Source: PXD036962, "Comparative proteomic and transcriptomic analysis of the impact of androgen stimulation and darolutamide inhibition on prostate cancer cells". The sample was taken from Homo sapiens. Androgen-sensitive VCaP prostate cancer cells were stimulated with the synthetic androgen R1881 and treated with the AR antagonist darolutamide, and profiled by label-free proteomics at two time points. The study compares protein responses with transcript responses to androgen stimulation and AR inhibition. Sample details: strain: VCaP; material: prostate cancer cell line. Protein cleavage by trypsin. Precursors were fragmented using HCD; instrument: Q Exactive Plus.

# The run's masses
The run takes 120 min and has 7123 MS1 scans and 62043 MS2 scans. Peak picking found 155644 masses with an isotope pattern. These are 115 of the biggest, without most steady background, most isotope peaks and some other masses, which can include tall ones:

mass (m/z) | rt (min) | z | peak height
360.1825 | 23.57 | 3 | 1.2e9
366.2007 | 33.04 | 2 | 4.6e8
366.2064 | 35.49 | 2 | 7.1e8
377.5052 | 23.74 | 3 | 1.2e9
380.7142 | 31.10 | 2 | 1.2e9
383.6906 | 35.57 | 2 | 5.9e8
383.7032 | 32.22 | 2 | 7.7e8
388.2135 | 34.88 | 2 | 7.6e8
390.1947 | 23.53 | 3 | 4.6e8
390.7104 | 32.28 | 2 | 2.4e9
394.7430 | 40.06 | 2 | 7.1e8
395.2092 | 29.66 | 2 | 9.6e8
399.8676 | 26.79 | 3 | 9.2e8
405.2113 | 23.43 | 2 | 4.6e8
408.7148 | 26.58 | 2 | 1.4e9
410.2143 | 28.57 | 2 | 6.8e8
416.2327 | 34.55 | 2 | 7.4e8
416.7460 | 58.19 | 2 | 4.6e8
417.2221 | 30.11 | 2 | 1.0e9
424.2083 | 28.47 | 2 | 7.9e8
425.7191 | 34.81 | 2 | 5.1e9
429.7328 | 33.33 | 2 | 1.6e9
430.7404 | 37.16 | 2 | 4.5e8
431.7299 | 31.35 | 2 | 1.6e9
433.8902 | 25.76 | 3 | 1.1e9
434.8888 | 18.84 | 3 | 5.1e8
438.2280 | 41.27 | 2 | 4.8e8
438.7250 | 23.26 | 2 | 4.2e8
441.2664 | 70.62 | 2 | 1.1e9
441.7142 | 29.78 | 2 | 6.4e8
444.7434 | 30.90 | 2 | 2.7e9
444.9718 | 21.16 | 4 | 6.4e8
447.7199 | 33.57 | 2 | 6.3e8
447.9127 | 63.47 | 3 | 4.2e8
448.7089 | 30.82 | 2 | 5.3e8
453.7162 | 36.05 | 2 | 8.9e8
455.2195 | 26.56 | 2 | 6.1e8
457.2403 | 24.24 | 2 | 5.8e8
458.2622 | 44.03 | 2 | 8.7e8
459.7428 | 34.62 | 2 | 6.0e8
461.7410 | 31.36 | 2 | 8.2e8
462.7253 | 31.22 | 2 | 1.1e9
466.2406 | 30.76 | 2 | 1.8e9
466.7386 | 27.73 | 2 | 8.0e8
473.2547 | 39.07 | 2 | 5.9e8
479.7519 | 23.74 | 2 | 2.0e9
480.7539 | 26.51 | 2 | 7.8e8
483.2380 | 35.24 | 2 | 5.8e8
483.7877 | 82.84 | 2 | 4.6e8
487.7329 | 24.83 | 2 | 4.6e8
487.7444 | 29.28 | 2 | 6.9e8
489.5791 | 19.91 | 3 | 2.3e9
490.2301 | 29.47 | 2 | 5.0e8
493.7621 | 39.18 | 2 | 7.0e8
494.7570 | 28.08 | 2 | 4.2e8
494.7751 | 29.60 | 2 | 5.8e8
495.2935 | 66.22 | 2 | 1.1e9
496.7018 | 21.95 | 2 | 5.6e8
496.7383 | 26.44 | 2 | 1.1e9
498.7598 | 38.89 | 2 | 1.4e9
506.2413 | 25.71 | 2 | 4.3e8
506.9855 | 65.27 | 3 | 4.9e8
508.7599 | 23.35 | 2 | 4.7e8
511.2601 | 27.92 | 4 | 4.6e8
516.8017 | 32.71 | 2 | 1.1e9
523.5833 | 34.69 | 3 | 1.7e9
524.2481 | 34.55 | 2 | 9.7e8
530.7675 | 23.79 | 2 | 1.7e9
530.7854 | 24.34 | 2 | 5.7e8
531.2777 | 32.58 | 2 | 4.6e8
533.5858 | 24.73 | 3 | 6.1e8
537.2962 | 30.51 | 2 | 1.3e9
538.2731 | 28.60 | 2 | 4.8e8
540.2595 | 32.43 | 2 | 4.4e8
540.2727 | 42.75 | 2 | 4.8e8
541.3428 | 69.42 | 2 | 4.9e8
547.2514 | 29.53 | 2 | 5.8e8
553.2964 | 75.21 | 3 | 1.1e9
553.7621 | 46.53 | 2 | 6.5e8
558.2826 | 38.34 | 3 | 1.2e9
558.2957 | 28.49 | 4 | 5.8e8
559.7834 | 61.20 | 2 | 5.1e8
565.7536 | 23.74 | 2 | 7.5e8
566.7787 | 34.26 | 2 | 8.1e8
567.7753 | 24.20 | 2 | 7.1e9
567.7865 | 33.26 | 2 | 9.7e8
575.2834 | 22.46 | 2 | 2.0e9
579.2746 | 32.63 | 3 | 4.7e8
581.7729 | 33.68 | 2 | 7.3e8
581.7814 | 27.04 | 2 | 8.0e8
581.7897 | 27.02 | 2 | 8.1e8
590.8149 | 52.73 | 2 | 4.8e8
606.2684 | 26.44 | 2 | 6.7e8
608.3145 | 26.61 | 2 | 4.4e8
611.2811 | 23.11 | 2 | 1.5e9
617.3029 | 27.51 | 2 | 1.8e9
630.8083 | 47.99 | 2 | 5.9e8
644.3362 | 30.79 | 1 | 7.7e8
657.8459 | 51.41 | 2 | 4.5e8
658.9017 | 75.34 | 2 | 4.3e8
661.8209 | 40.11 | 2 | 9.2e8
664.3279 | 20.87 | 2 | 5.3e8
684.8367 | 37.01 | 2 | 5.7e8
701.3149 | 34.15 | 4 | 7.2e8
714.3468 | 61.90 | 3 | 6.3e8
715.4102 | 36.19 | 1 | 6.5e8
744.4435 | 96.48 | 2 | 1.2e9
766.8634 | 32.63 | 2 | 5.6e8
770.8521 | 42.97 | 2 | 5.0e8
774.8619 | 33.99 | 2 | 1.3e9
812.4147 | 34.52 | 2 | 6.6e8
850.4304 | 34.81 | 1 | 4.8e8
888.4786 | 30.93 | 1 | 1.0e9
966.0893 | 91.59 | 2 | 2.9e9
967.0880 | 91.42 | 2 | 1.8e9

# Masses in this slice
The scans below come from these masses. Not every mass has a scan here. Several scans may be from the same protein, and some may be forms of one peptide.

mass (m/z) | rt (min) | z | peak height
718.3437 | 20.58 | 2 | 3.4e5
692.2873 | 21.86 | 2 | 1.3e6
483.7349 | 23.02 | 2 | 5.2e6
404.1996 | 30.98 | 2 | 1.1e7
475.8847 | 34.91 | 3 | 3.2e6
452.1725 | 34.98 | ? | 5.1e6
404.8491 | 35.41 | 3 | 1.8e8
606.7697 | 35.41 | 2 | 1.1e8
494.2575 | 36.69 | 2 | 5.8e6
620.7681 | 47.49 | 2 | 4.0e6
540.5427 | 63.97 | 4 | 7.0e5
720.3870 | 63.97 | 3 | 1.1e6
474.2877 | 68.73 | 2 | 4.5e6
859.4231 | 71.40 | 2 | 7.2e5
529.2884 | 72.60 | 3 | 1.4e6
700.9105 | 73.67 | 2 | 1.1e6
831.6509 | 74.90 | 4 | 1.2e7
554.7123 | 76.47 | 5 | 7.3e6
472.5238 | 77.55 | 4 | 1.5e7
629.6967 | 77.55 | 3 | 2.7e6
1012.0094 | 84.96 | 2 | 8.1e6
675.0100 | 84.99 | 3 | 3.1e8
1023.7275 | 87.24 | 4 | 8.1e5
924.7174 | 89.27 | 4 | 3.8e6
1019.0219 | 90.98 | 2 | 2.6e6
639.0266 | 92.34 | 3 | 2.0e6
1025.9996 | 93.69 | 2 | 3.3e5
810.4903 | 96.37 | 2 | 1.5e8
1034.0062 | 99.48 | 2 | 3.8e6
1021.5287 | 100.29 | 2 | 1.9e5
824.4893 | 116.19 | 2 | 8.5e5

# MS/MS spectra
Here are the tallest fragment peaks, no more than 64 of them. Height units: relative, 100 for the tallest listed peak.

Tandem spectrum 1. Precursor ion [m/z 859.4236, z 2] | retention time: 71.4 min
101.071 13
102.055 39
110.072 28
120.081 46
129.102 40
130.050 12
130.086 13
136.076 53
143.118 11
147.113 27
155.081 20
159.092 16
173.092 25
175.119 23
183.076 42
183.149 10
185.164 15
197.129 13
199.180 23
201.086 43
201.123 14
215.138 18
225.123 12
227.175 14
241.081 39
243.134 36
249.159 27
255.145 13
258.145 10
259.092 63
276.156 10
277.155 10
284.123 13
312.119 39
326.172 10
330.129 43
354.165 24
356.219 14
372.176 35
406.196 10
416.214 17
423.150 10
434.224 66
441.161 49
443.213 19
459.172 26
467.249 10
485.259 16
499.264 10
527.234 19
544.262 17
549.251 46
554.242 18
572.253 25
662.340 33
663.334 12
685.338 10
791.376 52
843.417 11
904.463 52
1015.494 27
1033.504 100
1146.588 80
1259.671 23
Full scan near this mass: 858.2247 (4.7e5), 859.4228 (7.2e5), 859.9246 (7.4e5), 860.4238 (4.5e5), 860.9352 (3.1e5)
Ranking:
- EAEELIEIEIDGTEK (0.99)
Protein: GA-binding protein alpha chain (GABPA, Q06546)
Matched peaks: 102.055: a(1)+, 129.102: y(1)-H2O+, 130.086: y(1)-NH3+, 147.113: y(1)+, 173.092: a(2)+, 183.076: b(2)-H2O+, 199.180: int. LI-CO, 201.086: b(2)+, 215.138: int. EL-CO, 225.123: int. EL-H2O, 227.175: int. LI, 241.081: int. EE-H2O, 243.134: int. EL, 258.145: y(2)-H2O+, 259.092: int. EE, 276.156: y(2)+, 312.119: b(3)-H2O+, 330.129: b(3)+, 354.165: int. EEL-H2O, 356.219: int. ELI, 372.176: int. EEL, 416.214: y(4)-H2O+, 434.224: y(4)+, 441.161: b(4)-H2O+, 443.213: int. AEEL, 459.172: b(4)+, 485.259: int. EELI, 544.262: a(5)+, 549.251: y(5)+, 554.242: b(5)-H2O+, 572.253: b(5)+, 662.340: y(6)+, 685.338: b(6)+, 791.376: y(7)+, 904.463: y(8)+, 1015.494: y(9)-H2O+, 1033.504: y(9)+, 1146.588: y(10)+, 1259.671: y(11)+

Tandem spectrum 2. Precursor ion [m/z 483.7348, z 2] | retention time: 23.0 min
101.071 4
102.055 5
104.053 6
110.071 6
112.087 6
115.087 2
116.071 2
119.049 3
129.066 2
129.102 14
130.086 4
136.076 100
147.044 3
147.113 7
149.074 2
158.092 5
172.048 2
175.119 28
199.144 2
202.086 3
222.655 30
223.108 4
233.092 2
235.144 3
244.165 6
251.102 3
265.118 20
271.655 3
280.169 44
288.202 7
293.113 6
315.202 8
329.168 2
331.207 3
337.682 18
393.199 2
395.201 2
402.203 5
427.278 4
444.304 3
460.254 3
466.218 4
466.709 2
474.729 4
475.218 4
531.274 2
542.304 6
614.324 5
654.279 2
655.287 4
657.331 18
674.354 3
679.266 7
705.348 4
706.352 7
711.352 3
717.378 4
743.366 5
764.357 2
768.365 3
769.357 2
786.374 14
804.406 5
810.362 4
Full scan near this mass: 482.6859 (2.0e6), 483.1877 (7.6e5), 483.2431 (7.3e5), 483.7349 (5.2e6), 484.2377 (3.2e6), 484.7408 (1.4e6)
Ranking:
- YEDDRLR (0.99)
Protein: Matrin-3 (MATR3, P43243)
Matched peaks: 102.055: immonium E, 112.087: immonium R-NH3, 136.076: immonium Y, 158.092: y(1)-NH3+, 175.119: y(1)+, 265.118: a(2)+, 271.655: y(4)-NH3++, 280.169: y(4)++, 288.202: y(2)+, 293.113: b(2)+, 329.168: y(5)-NH3++, 337.682: y(5)++, 393.199: y(6)-H2O++, 402.203: y(6)++, 427.278: y(3)-NH3+, 444.304: y(3)+, 474.729: precursor-H2O++, 475.218: precursor-NH3++, 542.304: y(4)-NH3+, 657.331: y(5)-NH3+, 674.354: y(5)+, 679.266: b(5)+, 786.374: y(6)-NH3+

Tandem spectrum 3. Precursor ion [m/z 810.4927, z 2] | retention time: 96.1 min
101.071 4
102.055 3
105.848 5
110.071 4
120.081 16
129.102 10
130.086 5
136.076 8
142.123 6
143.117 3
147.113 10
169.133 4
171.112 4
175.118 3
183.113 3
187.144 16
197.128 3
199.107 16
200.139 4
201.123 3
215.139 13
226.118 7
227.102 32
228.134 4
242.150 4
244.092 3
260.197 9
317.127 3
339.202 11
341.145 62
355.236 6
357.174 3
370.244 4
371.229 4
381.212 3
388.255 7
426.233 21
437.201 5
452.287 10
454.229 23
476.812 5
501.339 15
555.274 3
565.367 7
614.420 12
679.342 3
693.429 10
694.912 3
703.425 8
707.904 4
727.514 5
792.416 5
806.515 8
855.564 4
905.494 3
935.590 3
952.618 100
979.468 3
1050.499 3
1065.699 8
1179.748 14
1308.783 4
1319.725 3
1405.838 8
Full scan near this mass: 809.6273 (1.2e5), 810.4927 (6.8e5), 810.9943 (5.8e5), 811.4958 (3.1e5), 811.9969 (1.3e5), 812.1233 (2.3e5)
Ranking:
- ITPENLPQILLQLK (0.99)
Protein: Matrin-3 (MATR3, P43243)
Matched peaks: 101.071: immonium Q, 102.055: immonium E, 129.102: y(1)-H2O+, 130.086: y(1)-NH3+, 147.113: y(1)+, 171.112: int. TP-CO, 187.144: a(2)+, 197.128: b(2)-H2O+, 199.107: int. TP, 200.139: int. NL-CO, 215.139: b(2)+, 226.118: int. PQ, 227.102: int. PE, 228.134: int. NL, 242.150: int. QI, 244.092: int. EN, 260.197: y(2)+, 339.202: int. LPQ, 341.145: int. PEN, 355.236: int. QIL, 357.174: int. ENL, 370.244: y(3)-H2O+, 371.229: y(3)-NH3+, 388.255: y(3)+, 452.287: int. LPQI, 454.229: int. PENL, 476.812: y(8)++, 501.339: y(4)+, 555.274: b(5)+, 565.367: int. PQILL, 614.420: y(5)+, 679.342: int. PENLPQ, 693.429: int. PQILLQ, 694.912: y(12)-NH3++, 703.425: y(12)++, 727.514: y(6)+, 855.564: y(7)+, 935.590: y(8)-NH3+, 952.618: y(8)+, 1065.699: y(9)+, 1179.748: y(10)+, 1308.783: y(11)+, 1405.838: y(12)+

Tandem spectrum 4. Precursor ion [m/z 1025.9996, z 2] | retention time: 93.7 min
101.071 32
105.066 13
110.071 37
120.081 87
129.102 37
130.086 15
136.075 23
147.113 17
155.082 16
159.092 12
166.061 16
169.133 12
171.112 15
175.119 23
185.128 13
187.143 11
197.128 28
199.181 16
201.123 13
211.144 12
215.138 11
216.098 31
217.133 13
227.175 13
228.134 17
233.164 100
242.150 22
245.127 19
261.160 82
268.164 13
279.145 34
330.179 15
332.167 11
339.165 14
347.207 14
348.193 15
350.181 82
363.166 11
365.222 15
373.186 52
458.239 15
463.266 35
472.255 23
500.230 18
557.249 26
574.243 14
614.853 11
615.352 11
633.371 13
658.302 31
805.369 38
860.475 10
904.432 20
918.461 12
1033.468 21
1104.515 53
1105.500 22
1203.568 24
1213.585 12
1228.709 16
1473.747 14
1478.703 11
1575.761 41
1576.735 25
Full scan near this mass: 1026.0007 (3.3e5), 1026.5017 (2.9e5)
Ranking: unknown

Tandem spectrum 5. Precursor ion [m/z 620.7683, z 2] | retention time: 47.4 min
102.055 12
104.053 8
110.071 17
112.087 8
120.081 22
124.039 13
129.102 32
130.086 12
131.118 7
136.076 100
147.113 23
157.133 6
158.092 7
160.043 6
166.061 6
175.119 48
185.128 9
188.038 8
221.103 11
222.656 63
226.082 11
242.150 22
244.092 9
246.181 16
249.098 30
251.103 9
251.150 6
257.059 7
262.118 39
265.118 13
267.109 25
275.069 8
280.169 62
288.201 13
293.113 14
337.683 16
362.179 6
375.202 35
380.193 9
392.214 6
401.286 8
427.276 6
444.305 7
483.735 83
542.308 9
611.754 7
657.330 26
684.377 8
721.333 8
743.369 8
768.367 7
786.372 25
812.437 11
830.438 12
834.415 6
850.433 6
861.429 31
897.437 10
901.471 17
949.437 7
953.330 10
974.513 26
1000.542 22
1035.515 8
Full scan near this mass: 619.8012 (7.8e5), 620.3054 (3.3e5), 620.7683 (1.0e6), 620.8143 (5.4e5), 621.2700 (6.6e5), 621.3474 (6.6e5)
Relative to scan 2, the neutral mass is about 274.07 Da heavier. Shared peaks include that scan's y(1)+, y(2)+, y(3)+, y(4)++ and y(5)++. Moved by the same mass: scan 2's b(5)+ to 953.330 (b(7)+ here).
Ranking:
- [Formyl]-MDYEDDRLR (0.85)
Protein: Matrin-3 (MATR3, P43243)
Matched peaks: 102.055: immonium E, 104.053: immonium M, 112.087: immonium R-NH3, 136.076: immonium Y, 158.092: y(1)-NH3+, 160.043: b(1)+, 175.119: y(1)+, 257.059: b(2)-H2O+, 275.069: b(2)+, 280.169: y(4)++, 288.201: y(2)+, 337.683: y(5)++, 427.276: y(3)-NH3+, 444.305: y(3)+, 483.735: y(7)++, 542.308: y(4)-NH3+, 657.330: y(5)-NH3+, 786.372: y(6)-NH3+, 949.437: y(7)-NH3+, 953.330: b(7)+

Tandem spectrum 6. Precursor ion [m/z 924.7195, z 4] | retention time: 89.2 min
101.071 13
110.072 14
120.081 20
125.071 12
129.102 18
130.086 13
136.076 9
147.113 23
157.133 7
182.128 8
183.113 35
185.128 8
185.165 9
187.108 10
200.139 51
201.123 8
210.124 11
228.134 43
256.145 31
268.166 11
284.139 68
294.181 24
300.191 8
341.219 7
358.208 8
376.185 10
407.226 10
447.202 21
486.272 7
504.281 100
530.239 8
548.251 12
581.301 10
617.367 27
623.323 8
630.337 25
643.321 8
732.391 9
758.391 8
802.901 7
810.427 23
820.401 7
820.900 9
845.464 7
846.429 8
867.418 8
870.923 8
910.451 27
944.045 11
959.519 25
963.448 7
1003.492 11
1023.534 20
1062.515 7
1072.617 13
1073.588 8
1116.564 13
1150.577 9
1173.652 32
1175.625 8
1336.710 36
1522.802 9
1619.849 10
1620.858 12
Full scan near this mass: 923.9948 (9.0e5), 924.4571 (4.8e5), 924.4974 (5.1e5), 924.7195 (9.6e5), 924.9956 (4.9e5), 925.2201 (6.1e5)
Ranking:
- GPLPLSSQHRGDADQASNILASFGLSARDLDELSR selected as M+2 (0.30)
- GPLPLSSQHRGDADQASN[Deamidated]ILASFGLSARDLDELSR selected as M+1 (0.20)
- GPLPLSSQHRGDADQ[Deamidated]ASNILASFGLSARDLDELSR selected as M+1 (0.05)
The 1 Da shift has two readings: isotope or deamidation.
Protein: Matrin-3 (MATR3, P43243), if the peptide is right
Matched peaks (top candidate): 101.071: immonium Q, 110.072: immonium H, 120.081: immonium F, 268.166: b(3)+, 341.219: int. NIL, 358.208: y(3)-NH3+, 486.272: y(4)-H2O+, 504.281: y(4)+, 581.301: y(10)++, 623.323: b(12)++, 732.391: y(6)+, 1023.534: y(19)-H2O++, 1073.588: b(10)+

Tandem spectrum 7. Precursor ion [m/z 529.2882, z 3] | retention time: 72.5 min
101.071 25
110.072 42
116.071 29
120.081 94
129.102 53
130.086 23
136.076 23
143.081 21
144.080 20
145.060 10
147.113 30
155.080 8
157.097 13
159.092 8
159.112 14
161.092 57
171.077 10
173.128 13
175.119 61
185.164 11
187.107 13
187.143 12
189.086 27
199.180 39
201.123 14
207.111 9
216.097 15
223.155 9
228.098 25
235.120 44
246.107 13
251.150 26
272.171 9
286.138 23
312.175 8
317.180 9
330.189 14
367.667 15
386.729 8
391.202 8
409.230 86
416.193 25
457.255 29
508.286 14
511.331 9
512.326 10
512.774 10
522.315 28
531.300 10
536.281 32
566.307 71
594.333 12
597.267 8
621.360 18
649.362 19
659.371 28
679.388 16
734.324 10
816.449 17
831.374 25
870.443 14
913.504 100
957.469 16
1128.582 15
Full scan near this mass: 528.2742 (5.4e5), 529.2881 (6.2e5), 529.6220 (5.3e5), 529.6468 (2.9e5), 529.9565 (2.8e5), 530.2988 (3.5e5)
Ranking:
- TSGVLSQPHLPFFR (0.99)
Protein: Dual specificity mitogen-activated protein kinase kinase 7 (MAP2K7, O14733)
Matched peaks: 101.071: immonium Q, 110.072: immonium H, 120.081: immonium F, 161.092: a(2)+, 171.077: b(2)-H2O+, 175.119: y(1)+, 189.086: b(2)+, 228.098: b(3)-H2O+, 246.107: b(3)+, 457.255: y(7)++, 512.774: y(8)-NH3++, 566.307: y(4)+, 679.388: y(5)+, 816.449: y(6)+, 913.504: y(7)+, 1128.582: y(9)+

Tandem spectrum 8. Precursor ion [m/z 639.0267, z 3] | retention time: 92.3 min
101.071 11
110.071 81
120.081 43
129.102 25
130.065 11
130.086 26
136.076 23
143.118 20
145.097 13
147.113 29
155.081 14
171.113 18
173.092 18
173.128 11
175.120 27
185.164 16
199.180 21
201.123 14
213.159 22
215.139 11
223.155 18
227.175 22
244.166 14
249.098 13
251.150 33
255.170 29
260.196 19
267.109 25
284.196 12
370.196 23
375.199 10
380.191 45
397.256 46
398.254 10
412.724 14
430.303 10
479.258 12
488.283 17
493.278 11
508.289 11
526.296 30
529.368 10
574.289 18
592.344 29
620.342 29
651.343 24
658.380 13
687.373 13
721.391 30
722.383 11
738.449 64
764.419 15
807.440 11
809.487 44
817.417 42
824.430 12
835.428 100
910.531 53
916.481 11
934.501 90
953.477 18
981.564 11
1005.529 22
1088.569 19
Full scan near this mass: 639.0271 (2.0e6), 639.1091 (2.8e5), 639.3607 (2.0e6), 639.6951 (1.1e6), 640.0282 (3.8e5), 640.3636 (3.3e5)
Ranking:
- [Formyl]-LIDLHTNVATAVLEHIK (0.90)
Protein: Sec1 family domain-containing protein 1 (SCFD1, Q8WVM8)
Matched peaks: 110.071: immonium H, 129.102: y(1)-H2O+, 130.086: y(1)-NH3+, 143.118: int. VA-CO, 145.097: int. AT-CO, 147.113: y(1)+, 155.081: int. AT-H2O, 171.113: int. VA, 173.092: int. AT, 185.164: int. VL-CO, 213.159: int. VL, 223.155: int. LH-CO, 227.175: a(2)+, 249.098: int. EH-H2O, 251.150: int. LH, 255.170: b(2)+, 260.196: y(2)+, 267.109: int. EH, 284.196: int. AVL, 370.196: b(3)+, 380.191: int. LEH, 397.256: y(3)+, 479.258: int. IDLH, 493.278: int. LEHI, 508.289: y(4)-H2O+, 526.296: y(4)+, 592.344: a(5)+, 620.342: b(5)+, 721.391: b(6)+, 738.449: y(6)+, 809.487: y(7)+, 817.417: b(7)-H2O+, 835.428: b(7)+, 910.531: y(8)+, 916.481: b(8)-H2O+, 934.501: b(8)+, 981.564: y(9)+, 1005.529: b(9)+, 1088.569: b(10)-H2O+

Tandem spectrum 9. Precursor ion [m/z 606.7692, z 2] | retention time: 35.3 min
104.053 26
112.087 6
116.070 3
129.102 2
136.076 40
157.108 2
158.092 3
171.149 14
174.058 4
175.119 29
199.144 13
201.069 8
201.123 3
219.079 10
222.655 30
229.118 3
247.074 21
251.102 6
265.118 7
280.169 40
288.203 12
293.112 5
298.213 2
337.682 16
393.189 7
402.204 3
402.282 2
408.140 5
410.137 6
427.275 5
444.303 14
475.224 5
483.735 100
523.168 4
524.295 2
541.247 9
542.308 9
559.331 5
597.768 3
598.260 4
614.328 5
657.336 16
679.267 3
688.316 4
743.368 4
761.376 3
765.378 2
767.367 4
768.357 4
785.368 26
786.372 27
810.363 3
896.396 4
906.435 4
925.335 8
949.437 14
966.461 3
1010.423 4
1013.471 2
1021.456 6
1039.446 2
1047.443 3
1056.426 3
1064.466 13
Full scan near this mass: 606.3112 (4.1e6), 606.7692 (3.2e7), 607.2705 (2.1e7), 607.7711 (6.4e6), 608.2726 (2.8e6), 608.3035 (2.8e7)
Relative to scan 5, this peptide measures about 28.00 Da lighter. Shared peaks include scan 5's y(1)+, y(2)+, y(3)+, y(4)++, y(5)++ and y(7)++. Moved by the same mass: that scan's b(2)+ to 247.074, b(7)+ to 925.335.
Ranking:
- MDYEDDRLR (0.99)
Protein: Matrin-3 (MATR3, P43243)
Matched peaks: 104.053: immonium M, 112.087: immonium R-NH3, 136.076: immonium Y, 157.108: y(1)-H2O+, 158.092: y(1)-NH3+, 175.119: y(1)+, 219.079: a(2)+, 247.074: b(2)+, 265.118: int. YE-CO, 280.169: y(4)++, 288.203: y(2)+, 293.112: int. YE, 337.682: y(5)++, 402.204: y(6)++, 408.140: int. DYE, 410.137: b(3)+, 427.275: y(3)-NH3+, 444.303: y(3)+, 475.224: y(7)-NH3++, 483.735: y(7)++, 523.168: int. DYED, 541.247: y(8)++, 542.308: y(4)-NH3+, 559.331: y(4)+, 597.768: precursor-H2O++, 598.260: precursor-NH3++, 657.336: y(5)-NH3+, 786.372: y(6)-NH3+, 925.335: b(7)+, 949.437: y(7)-NH3+, 966.461: y(7)+, 1064.466: y(8)-NH3+

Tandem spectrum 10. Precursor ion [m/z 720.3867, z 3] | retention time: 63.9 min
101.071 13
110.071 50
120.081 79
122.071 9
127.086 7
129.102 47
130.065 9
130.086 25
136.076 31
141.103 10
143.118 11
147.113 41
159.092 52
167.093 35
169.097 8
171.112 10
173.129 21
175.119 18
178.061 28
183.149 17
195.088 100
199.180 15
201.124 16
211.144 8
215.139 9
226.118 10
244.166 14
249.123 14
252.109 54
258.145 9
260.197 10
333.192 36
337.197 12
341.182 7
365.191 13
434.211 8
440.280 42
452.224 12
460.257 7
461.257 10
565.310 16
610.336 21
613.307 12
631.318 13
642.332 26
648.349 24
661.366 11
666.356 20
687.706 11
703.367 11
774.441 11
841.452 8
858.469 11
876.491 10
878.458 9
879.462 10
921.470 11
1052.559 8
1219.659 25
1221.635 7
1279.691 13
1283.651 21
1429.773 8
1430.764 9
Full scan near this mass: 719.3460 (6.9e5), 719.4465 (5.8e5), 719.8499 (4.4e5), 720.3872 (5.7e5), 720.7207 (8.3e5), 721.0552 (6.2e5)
Ranking:
- GHGLSITPLPAGHM[Oxidation]IGGTIWK (0.99)
Protein: Cleavage and polyadenylation specificity factor subunit 2 (CPSF2, Q9P2I0)
Matched peaks: 110.071: immonium H, 129.102: y(1)-H2O+, 130.086: y(1)-NH3+, 141.103: int. PA-CO, 143.118: int. GL-CO, 147.113: y(1)+, 159.092: immonium W, 167.093: a(2)+, 169.097: int. PA, 171.112: int. GL, 173.129: int. LS-CO, 183.149: int. PL-CO, 195.088: b(2)+, 201.124: int. LS, 211.144: int. PL, 215.139: int. IT, 226.118: int. PAG, 252.109: b(3)+, 258.145: int. GLS, 333.192: y(2)+, 337.197: a(4)+, 365.191: b(4)+, 434.211: b(5)-H2O+, 452.224: b(5)+, 565.310: b(6)+, 610.336: y(12)-CH4SO++, 642.332: y(12)++, 648.349: b(7)-H2O+, 661.366: y(6)+, 666.356: b(7)+, 876.491: b(9)+, 1219.659: y(12)-CH4SO+, 1283.651: y(12)+

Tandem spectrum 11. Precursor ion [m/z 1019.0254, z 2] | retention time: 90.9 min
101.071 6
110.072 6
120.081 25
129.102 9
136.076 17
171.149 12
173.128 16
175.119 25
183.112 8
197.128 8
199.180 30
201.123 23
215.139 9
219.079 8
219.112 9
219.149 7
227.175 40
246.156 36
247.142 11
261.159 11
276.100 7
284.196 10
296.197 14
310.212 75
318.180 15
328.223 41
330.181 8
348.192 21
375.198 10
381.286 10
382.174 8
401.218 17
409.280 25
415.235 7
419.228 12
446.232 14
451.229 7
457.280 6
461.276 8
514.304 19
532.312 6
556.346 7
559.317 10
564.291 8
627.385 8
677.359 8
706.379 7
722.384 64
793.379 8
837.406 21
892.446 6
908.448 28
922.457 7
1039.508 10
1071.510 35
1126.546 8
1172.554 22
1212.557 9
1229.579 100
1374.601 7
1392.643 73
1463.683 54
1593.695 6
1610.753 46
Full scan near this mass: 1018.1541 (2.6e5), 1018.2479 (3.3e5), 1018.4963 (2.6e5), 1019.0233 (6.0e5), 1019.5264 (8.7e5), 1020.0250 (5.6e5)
Ranking:
- LLTVFAYGTYADYLAEAR (0.99)
Protein: COP9 signalosome complex subunit 7a (COPS7A, Q9UBW8)
Matched peaks: 120.081: immonium F, 136.076: immonium Y, 173.128: int. TV-CO, 175.119: y(1)+, 183.112: int. TV-H2O, 197.128: int. LT-H2O, 199.180: a(2)+, 201.123: int. TV, 215.139: int. LT, 219.112: int. FA, 219.149: int. VF-CO, 227.175: b(2)+, 246.156: y(2)+, 247.142: int. VF, 310.212: b(3)-H2O+, 318.180: int. VFA, 328.223: b(3)+, 330.181: int. TVF-H2O, 348.192: int. TVF, 375.198: y(3)+, 382.174: int. FAY, 409.280: b(4)-H2O+, 419.228: int. TVFA, 446.232: y(4)+, 461.276: int. LTVF, 556.346: b(5)-H2O+, 559.317: y(5)+, 627.385: b(6)-H2O+, 722.384: y(6)+, 837.406: y(7)+, 908.448: y(8)+, 1071.510: y(9)+, 1172.554: y(10)+, 1212.557: y(11)-NH3+, 1229.579: y(11)+, 1392.643: y(12)+, 1463.683: y(13)+, 1610.753: y(14)+

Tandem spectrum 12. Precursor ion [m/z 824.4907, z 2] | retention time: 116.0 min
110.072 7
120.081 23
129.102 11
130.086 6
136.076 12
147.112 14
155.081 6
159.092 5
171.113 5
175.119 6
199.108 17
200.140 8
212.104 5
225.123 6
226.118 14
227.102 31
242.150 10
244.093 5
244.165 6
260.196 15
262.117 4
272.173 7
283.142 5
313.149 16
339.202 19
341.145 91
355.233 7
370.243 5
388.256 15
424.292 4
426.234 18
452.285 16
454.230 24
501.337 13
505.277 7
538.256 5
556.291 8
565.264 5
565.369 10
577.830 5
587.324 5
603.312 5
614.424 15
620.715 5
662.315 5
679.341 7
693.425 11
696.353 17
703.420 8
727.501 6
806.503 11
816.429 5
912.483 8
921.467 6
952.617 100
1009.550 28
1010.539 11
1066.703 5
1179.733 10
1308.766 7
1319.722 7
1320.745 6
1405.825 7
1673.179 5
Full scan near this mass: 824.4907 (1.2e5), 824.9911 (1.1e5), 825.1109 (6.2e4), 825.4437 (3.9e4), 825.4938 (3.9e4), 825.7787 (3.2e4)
Relative to scan 3, this peptide measures about 28.00 Da heavier. The peaks in common include scan 3's y(4)+, y(5)+, y(6)+, y(8)+, y(10)+, y(11)+, y(12)+ and y(12)++.
Ranking:
- [Formyl]-ITPENLPQILLQLK (0.85)
Protein: Matrin-3 (MATR3, P43243)
Matched peaks: 129.102: y(1)-H2O+, 130.086: y(1)-NH3+, 147.112: y(1)+, 225.123: b(2)-H2O+, 260.196: y(2)+, 339.202: int. LPQ, 341.145: int. PEN, 355.233: int. QIL, 370.243: y(3)-H2O+, 388.256: y(3)+, 452.285: int. LPQI, 454.230: int. PENL, 501.337: y(4)+, 565.264: b(5)-H2O+, 565.369: int. PQILL, 614.424: y(5)+, 679.341: b(6)-NH3+, 693.425: int. PQILLQ, 696.353: b(6)+, 703.420: y(12)++, 727.501: y(6)+, 921.467: b(8)+, 952.617: y(8)+, 1179.733: y(10)+, 1308.766: y(11)+, 1405.825: y(12)+

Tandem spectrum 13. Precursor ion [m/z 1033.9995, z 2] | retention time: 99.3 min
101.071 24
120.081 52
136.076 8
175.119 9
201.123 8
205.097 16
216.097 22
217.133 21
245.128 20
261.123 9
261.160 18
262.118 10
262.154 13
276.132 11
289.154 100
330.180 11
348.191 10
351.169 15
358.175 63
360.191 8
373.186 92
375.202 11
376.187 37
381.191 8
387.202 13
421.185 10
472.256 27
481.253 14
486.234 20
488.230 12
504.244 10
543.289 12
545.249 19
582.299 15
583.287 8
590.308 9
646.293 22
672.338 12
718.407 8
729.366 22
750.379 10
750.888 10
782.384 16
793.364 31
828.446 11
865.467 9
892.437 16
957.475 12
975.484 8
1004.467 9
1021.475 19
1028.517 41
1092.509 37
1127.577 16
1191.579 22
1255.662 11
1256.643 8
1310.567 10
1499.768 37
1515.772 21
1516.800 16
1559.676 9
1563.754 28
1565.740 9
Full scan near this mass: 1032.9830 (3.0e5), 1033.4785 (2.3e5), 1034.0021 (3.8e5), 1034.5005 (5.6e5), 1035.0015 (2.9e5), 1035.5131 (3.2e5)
Ranking:
- [Formyl]-FLSQPFQVAEVFTGHM[Oxidation]GK (0.75)
Protein: ATP synthase F(1) complex subunit beta, mitochondrial (ATP5F1B, P06576), if the peptide is right
Matched peaks: 101.071: immonium Q, 120.081: immonium F, 201.123: int. LS, 216.097: int. SQ, 217.133: int. PF-CO, 245.128: int. PF, 261.160: a(2)+, 276.132: int. FQ, 289.154: b(2)+, 348.191: a(3)+, 351.169: y(3)+, 358.175: b(3)-H2O+, 373.186: int. QPF, 375.202: int. FQV, 376.187: b(3)+, 472.256: int. PFQV, 481.253: y(5)-CH4SO+, 486.234: b(4)-H2O+, 488.230: y(4)+, 504.244: b(4)+, 543.289: int. PFQVA, 545.249: y(5)+, 582.299: y(6)-CH4SO+, 583.287: b(5)-H2O+, 646.293: y(6)+, 672.338: int. PFQVAE, 729.366: y(7)-CH4SO+, 750.379: y(14)-CH4SO++, 782.384: y(14)++, 793.364: y(7)+, 892.437: y(8)+, 957.475: b(8)-H2O+, 975.484: b(8)+, 1021.475: y(9)+, 1028.517: b(9)-H2O+, 1092.509: y(10)+, 1127.577: y(11)-CH4SO+, 1191.579: y(11)+, 1499.768: y(14)-CH4SO+, 1563.754: y(14)+

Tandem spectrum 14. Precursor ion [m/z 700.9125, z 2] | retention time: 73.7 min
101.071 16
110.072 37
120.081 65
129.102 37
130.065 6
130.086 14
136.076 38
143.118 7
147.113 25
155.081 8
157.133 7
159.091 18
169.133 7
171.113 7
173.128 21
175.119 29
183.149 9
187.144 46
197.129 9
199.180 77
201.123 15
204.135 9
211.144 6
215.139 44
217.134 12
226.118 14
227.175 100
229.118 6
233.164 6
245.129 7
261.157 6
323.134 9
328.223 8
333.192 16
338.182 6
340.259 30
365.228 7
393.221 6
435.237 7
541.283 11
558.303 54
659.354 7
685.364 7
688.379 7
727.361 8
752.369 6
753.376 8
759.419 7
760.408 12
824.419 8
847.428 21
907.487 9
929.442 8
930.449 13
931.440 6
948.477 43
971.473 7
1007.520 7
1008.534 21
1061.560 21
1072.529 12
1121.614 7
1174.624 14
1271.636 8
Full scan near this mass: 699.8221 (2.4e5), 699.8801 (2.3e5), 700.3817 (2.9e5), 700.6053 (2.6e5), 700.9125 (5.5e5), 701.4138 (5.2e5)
Ranking:
- LLLITSTTPQWK (0.99)
Protein: Kelch repeat and BTB domain-containing protein 7 (KBTBD7, Q8WVZ9)
Matched peaks: 101.071: immonium Q, 129.102: y(1)-H2O+, 130.086: y(1)-NH3+, 147.113: y(1)+, 159.091: immonium W, 187.144: int. IT-CO, 197.129: int. IT-H2O, 199.180: a(2)+, 215.139: int. IT, 226.118: int. PQ, 227.175: b(2)+, 328.223: int. LIT, 333.192: y(2)+, 340.259: b(3)+, 558.303: y(4)+, 659.354: y(5)+, 847.428: y(7)+, 948.477: y(8)+, 1061.560: y(9)+

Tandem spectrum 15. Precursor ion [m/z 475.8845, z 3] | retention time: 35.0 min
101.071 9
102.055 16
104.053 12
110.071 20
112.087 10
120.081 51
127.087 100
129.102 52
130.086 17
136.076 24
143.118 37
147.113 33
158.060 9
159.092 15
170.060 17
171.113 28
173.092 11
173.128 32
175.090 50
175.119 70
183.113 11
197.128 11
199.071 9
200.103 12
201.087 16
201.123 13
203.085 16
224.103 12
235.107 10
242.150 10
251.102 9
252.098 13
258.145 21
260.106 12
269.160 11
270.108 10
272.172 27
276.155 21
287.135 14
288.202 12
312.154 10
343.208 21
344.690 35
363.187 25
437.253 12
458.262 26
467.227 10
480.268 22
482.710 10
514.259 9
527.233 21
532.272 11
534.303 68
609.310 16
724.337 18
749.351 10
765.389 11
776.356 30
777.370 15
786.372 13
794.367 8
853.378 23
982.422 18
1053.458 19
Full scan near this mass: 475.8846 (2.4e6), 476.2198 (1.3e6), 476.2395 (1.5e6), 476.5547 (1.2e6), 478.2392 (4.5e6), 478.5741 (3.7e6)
Ranking:
- AMGLAEEDEHAPR (0.99)
Protein: DNA-binding protein RFX5 (RFX5, P48382)
Matched peaks: 102.055: immonium E, 104.053: immonium M, 110.071: immonium H, 112.087: immonium R-NH3, 175.090: a(2)+, 175.119: y(1)+, 203.085: b(2)+, 242.150: int. GLA, 260.106: b(3)+, 272.172: y(2)+, 343.208: y(3)+, 480.268: y(4)+, 482.710: y(8)-H2O++, 527.233: y(9)++, 609.310: y(5)+, 724.337: y(6)+, 853.378: y(7)+, 982.422: y(8)+, 1053.458: y(9)+

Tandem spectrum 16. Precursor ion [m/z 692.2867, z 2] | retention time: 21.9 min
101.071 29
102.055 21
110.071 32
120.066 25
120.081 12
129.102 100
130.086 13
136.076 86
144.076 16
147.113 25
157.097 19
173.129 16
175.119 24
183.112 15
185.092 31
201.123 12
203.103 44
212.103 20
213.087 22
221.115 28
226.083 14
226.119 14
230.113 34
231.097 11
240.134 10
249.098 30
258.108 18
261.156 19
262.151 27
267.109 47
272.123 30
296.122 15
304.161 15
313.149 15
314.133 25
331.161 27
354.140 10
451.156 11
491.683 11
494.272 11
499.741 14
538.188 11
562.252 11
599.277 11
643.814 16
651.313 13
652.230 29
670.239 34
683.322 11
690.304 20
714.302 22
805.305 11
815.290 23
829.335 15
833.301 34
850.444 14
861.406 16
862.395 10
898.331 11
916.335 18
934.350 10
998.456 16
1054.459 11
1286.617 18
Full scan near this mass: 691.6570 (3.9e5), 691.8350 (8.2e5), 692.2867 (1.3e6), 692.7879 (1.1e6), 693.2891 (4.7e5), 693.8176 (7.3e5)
Ranking:
- EHSDSNYTTQTT (0.99)
Protein: Selenocysteine insertion sequence-binding protein 2-like (SECISBP2L, Q93073)
Matched peaks: 101.071: immonium Q, 102.055: a(1)+, 110.071: immonium H, 120.066: y(1)+, 136.076: immonium Y, 203.103: y(2)-H2O+, 221.115: y(2)+, 249.098: b(2)-H2O+, 267.109: b(2)+, 331.161: y(3)-H2O+, 354.140: b(3)+, 451.156: b(4)-H2O+, 538.188: b(5)-H2O+, 652.230: b(6)-H2O+, 670.239: b(6)+, 805.305: a(7)+, 815.290: b(7)-H2O+, 833.301: b(7)+, 916.335: b(8)-H2O+, 934.350: b(8)+

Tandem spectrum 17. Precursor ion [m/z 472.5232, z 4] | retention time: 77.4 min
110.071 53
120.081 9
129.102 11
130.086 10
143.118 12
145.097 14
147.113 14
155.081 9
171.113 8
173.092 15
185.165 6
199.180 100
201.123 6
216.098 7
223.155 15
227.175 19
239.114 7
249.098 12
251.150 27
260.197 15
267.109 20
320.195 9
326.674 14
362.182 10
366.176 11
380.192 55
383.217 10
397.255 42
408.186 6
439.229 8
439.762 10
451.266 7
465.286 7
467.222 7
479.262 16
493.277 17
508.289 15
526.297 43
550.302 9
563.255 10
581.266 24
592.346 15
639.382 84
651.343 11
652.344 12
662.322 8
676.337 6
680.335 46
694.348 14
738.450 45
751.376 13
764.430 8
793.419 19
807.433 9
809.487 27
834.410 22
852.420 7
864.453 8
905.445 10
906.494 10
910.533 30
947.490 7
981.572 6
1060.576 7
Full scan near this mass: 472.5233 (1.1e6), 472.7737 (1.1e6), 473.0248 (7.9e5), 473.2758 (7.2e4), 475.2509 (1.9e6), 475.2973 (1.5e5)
Relative to scan 8, the neutral mass is about 27.99 Da lighter. Shared peaks include scan 8's y(1)+, y(2)+, y(3)+, y(4)+, y(6)+, y(7)+, y(8)+ and y(9)+. Shifted by that mass: scan 8's b(2)+ to 227.175, b(5)+ to 592.346, b(7)+ to 807.433.
Ranking:
- LIDLHTNVATAVLEHIK (0.99)
Protein: Sec1 family domain-containing protein 1 (SCFD1, Q8WVM8)
Matched peaks: 110.071: immonium H, 129.102: y(1)-H2O+, 130.086: y(1)-NH3+, 143.118: int. VA-CO, 145.097: int. AT-CO, 147.113: y(1)+, 155.081: int. AT-H2O, 171.113: int. VA, 173.092: int. AT, 199.180: a(2)+, 216.098: int. TN, 223.155: int. LH-CO, 227.175: b(2)+, 239.114: int. HT, 249.098: int. EH-H2O, 251.150: int. LH, 260.197: y(2)+, 267.109: int. EH, 320.195: y(5)++, 362.182: int. LEH-H2O, 366.176: int. DLH, 380.192: int. LEH, 397.255: y(3)+, 467.222: int. DLHT, 479.262: int. IDLH, 493.277: int. LEHI, 508.289: y(4)-H2O+, 526.297: y(4)+, 592.346: b(5)+, 639.382: y(5)+, 738.450: y(6)+, 764.430: y(14)-H2O++, 807.433: b(7)+, 809.487: y(7)+, 910.533: y(8)+, 981.572: y(9)+, 1060.576: b(10)-H2O+

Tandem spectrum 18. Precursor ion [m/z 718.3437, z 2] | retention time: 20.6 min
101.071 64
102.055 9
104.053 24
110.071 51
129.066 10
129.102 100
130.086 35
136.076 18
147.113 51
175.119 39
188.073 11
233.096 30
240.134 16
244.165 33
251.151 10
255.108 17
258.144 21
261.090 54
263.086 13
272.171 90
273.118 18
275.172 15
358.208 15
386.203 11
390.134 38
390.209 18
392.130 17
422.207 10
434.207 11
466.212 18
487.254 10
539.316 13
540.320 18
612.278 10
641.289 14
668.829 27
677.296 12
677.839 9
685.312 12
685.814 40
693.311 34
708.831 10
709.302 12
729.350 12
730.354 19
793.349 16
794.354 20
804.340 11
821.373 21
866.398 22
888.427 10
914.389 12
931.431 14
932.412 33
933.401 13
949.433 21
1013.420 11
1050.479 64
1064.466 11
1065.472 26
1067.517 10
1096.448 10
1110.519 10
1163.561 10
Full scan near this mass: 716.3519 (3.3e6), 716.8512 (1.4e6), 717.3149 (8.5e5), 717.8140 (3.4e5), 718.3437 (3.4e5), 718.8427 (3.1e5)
Ranking:
- GSQITQQSTN[Deamidated]QSR (0.95)
Protein: Cyclin-dependent kinase 9 (CDK9, P50750)
Matched peaks: 101.071: immonium Q, 175.119: y(1)+, 255.108: b(3)-H2O+, 273.118: b(3)+, 358.208: a(4)+, 386.203: b(4)+, 390.209: y(3)+, 466.212: y(8)-H2O++, 487.254: b(5)+, 693.311: y(6)+, 804.340: y(7)-NH3+, 821.373: y(7)+, 932.412: y(8)-NH3+, 949.433: y(8)+, 1050.479: y(9)+, 1163.561: y(10)+

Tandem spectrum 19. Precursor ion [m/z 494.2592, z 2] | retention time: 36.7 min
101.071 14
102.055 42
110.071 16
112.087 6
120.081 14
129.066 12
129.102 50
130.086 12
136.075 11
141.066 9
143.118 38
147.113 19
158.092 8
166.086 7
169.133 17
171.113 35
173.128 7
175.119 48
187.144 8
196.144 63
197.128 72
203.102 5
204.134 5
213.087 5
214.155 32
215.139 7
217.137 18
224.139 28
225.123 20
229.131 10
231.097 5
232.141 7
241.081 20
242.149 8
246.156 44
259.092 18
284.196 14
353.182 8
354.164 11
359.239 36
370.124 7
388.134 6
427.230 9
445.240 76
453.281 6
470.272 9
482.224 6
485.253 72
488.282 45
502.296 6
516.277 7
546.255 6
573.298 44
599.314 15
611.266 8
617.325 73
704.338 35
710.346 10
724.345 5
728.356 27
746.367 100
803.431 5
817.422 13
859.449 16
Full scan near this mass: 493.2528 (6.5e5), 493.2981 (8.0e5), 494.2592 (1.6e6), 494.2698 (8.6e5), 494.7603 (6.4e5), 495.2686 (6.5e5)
Ranking:
- QLEEEIAR (0.99)
Protein: Mitofusin-1 (MFN1, Q8IWA4)
Matched peaks: 101.071: a(1)+, 102.055: immonium E, 112.087: immonium R-NH3, 158.092: y(1)-NH3+, 175.119: y(1)+, 214.155: a(2)+, 224.139: b(2)-H2O+, 225.123: b(2)-NH3+, 229.131: y(2)-NH3+, 231.097: int. EE-CO, 241.081: int. EE-H2O, 242.149: b(2)+, 246.156: y(2)+, 259.092: int. EE, 353.182: b(3)-H2O+, 354.164: b(3)-NH3+, 359.239: y(3)+, 370.124: int. EEE-H2O, 388.134: int. EEE, 470.272: y(4)-H2O+, 482.224: b(4)-H2O+, 485.253: precursor-H2O++, 488.282: y(4)+, 599.314: y(5)-H2O+, 611.266: b(5)-H2O+, 617.325: y(5)+, 724.345: b(6)-H2O+, 728.356: y(6)-H2O+, 746.367: y(6)+, 859.449: y(7)+

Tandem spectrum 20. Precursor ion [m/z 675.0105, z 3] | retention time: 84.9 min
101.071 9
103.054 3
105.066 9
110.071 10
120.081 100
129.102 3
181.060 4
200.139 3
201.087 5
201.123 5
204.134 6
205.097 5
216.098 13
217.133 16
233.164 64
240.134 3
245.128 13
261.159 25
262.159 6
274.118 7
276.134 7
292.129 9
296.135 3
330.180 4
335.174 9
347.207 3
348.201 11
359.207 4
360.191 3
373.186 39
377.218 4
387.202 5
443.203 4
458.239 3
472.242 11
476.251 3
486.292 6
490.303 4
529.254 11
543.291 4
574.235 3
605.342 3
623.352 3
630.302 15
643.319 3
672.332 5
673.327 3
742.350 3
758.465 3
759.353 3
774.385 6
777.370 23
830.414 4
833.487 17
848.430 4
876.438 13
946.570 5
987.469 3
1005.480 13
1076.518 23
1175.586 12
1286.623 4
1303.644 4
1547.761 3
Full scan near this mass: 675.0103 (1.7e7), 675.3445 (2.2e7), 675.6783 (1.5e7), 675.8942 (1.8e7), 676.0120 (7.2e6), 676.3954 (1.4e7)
Ranking:
- FLSQPFQVAEVFTGHMGK (0.99)
Protein: ATP synthase F(1) complex subunit beta, mitochondrial (ATP5F1B, P06576)
Matched peaks: 101.071: immonium Q, 110.071: immonium H, 120.081: immonium F, 129.102: y(1)-H2O+, 201.087: int. AE, 201.123: int. LS, 204.134: y(2)+, 216.098: int. SQ, 217.133: int. PF-CO, 233.164: a(2)+, 245.128: int. PF, 261.159: b(2)+, 276.134: int. FQ, 296.135: int. TGH, 330.180: b(3)-H2O+, 335.174: y(3)+, 373.186: int. QPF, 443.203: int. FTGH, 458.239: b(4)-H2O+, 476.251: b(4)+, 529.254: y(5)+, 543.291: int. PFQVA, 630.302: y(6)+, 643.319: y(12)-H2O++, 672.332: int. PFQVAE, 759.353: y(7)-H2O+, 774.385: y(14)++, 777.370: y(7)+, 830.414: b(7)-H2O+, 848.430: b(7)+, 876.438: y(8)+, 987.469: y(9)-H2O+, 1005.480: y(9)+, 1076.518: y(10)+, 1175.586: y(11)+, 1286.623: y(12)-NH3+, 1303.644: y(12)+, 1547.761: y(14)+

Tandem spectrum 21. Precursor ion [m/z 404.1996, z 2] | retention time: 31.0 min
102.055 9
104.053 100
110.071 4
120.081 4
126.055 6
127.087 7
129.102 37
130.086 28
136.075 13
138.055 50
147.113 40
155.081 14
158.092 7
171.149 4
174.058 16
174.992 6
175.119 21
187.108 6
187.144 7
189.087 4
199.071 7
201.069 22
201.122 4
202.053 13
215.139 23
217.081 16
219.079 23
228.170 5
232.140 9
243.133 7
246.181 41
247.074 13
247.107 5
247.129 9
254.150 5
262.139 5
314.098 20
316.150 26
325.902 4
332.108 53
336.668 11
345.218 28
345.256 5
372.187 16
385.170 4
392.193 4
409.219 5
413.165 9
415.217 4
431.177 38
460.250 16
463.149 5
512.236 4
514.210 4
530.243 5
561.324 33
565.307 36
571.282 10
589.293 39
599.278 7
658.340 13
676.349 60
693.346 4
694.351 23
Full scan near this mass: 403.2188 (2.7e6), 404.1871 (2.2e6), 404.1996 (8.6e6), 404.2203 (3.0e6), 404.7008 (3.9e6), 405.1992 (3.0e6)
Ranking:
- MDTDVVK (0.99)
Protein: Ubiquitin-conjugating enzyme E2 H (UBE2H, P62256)
Matched peaks: 104.053: immonium M, 129.102: y(1)-H2O+, 130.086: y(1)-NH3+, 147.113: y(1)+, 219.079: a(2)+, 228.170: y(2)-H2O+, 246.181: y(2)+, 247.074: b(2)+, 314.098: int. DTD-H2O, 316.150: int. TDV, 332.108: int. DTD, 415.217: int. TDVV, 431.177: int. DTDV, 463.149: b(4)+, 561.324: y(5)+, 658.340: y(6)-H2O+, 676.349: y(6)+

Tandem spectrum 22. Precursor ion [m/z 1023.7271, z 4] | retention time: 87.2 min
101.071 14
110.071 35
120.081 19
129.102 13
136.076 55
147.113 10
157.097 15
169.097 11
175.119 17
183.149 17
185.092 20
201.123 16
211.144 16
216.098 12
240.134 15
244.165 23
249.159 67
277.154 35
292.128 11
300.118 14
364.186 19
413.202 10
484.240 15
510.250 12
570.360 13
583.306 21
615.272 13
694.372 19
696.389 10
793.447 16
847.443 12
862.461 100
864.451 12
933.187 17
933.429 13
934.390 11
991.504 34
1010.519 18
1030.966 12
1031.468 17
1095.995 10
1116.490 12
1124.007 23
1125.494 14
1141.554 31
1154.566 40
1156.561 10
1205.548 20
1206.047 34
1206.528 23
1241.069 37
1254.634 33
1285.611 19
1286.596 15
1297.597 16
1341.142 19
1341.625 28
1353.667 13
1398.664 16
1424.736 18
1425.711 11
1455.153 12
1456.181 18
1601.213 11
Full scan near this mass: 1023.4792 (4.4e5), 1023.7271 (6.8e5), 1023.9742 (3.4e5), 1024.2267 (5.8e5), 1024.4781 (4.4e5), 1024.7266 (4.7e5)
Ranking:
- LYSPSSQQYQDISIAYGEHLMQEHMYEPAGLMFAR selected as M+1 (0.80)
Protein: Elongator complex protein 1 (ELP1, O95163), if the peptide is right
Matched peaks: 101.071: immonium Q, 110.071: immonium H, 120.081: immonium F, 136.076: immonium Y, 157.097: int. SP-CO, 169.097: int. PA, 175.119: y(1)+, 185.092: int. SP, 201.123: int. IS, 216.098: int. SQ, 249.159: a(2)+, 277.154: b(2)+, 292.128: int. QY, 364.186: b(3)+, 510.250: int. HLMQ, 694.372: y(6)+, 862.461: y(8)+, 991.504: y(9)+, 1030.966: y(17)++, 1031.468: y(17)++ isotope, 1124.007: y(19)++, 1154.566: y(10)+, 1205.548: y(20)++, 1206.047: y(20)++ isotope, 1241.069: y(21)++, 1285.611: y(11)+, 1297.597: y(22)++, 1341.142: y(23)++, 1455.153: y(25)++

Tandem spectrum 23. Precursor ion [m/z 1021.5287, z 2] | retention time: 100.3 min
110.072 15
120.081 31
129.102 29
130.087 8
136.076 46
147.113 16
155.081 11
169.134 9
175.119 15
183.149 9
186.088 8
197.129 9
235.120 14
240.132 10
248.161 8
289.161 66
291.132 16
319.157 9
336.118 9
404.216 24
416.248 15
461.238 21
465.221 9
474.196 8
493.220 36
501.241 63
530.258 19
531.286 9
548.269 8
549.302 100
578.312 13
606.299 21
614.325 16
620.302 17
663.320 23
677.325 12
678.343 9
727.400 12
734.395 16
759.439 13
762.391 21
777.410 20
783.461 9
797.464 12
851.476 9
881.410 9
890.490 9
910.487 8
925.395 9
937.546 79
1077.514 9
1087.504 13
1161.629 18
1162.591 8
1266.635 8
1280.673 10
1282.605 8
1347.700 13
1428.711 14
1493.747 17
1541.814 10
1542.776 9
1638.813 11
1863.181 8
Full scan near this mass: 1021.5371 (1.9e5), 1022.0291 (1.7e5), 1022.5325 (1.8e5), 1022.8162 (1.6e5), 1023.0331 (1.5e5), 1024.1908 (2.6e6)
Ranking:
- [Formyl]-VYIGSFWSHPLLIPDNR (0.85)
Protein: EH domain-containing protein 1 (EHD1, Q9H4M9) (or a close relative)
Matched peaks: 110.072: immonium H, 120.081: immonium F, 136.076: immonium Y, 175.119: y(1)+, 235.120: int. HP, 289.161: y(2)+, 291.132: b(2)+, 404.216: b(3)+, 461.238: b(4)+, 501.241: y(4)+, 530.258: b(5)-H2O+, 548.269: b(5)+, 614.325: y(5)+, 677.325: b(6)-H2O+, 727.400: y(6)+, 762.391: b(13)-H2O++, 881.410: b(7)+, 937.546: y(8)+, 1087.504: b(9)-H2O+, 1161.629: y(10)+, 1347.700: y(11)+, 1428.711: b(12)+, 1541.814: b(13)+, 1638.813: y(14)+

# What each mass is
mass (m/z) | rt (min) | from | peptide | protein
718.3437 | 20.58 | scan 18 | GSQITQQSTN[Deamidated]QSR | CDK9
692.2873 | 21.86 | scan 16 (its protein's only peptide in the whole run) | EHSDSNYTTQTT | SECISBP2L (rests on one peptide)
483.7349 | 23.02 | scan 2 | YEDDRLR | MATR3
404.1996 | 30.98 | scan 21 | MDTDVVK | UBE2H
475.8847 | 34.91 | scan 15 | AMGLAEEDEHAPR | RFX5
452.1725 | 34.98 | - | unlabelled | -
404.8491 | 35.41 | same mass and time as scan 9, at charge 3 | MDYEDDRLR | MATR3
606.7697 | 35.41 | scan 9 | MDYEDDRLR | MATR3
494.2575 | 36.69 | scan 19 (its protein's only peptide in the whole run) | QLEEEIAR | MFN1 (rests on one peptide)
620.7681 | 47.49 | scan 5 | [Formyl]-MDYEDDRLR | MATR3
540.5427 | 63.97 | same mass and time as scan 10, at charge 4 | GHGLSITPLPAGHM[Oxidation]IGGTIWK | CPSF2
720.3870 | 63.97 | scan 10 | GHGLSITPLPAGHM[Oxidation]IGGTIWK | CPSF2
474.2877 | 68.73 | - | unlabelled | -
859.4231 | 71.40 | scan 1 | EAEELIEIEIDGTEK | GABPA
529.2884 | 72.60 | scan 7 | TSGVLSQPHLPFFR | MAP2K7
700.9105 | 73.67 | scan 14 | LLLITSTTPQWK | KBTBD7
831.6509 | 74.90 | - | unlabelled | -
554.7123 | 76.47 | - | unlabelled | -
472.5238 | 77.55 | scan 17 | LIDLHTNVATAVLEHIK | SCFD1
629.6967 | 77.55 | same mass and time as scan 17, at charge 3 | LIDLHTNVATAVLEHIK | SCFD1
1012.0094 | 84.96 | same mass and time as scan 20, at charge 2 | FLSQPFQVAEVFTGHMGK | ATP5F1B
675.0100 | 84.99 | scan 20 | FLSQPFQVAEVFTGHMGK | ATP5F1B
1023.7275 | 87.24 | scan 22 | LYSPSSQQYQDISIAYGEHLMQEHMYEPAGLMFAR selected as M+1 (uncertain) | ELP1, if the peptide is right
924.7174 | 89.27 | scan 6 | GPLPLSSQHRGDADQASNILASFGLSARDLDELSR selected as M+2 (only a guess) | MATR3, if the peptide is right
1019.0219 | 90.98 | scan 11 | LLTVFAYGTYADYLAEAR | COPS7A
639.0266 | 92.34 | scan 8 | [Formyl]-LIDLHTNVATAVLEHIK | SCFD1
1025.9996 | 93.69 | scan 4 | unlabelled | -
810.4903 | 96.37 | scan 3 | ITPENLPQILLQLK | MATR3
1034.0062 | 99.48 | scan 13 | [Formyl]-FLSQPFQVAEVFTGHM[Oxidation]GK (uncertain) | ATP5F1B, if the peptide is right
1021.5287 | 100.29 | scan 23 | [Formyl]-VYIGSFWSHPLLIPDNR | EHD1 (or a close relative)
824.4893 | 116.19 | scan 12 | [Formyl]-ITPENLPQILLQLK | MATR3

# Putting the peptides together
- Scans 2, 3, 5, 9 and 12: 3 peptides of Matrin-3 (MATR3, P43243). These scans cover residues 133-146 and 217-225 of its 847 residues. Scan 6 may belong here too.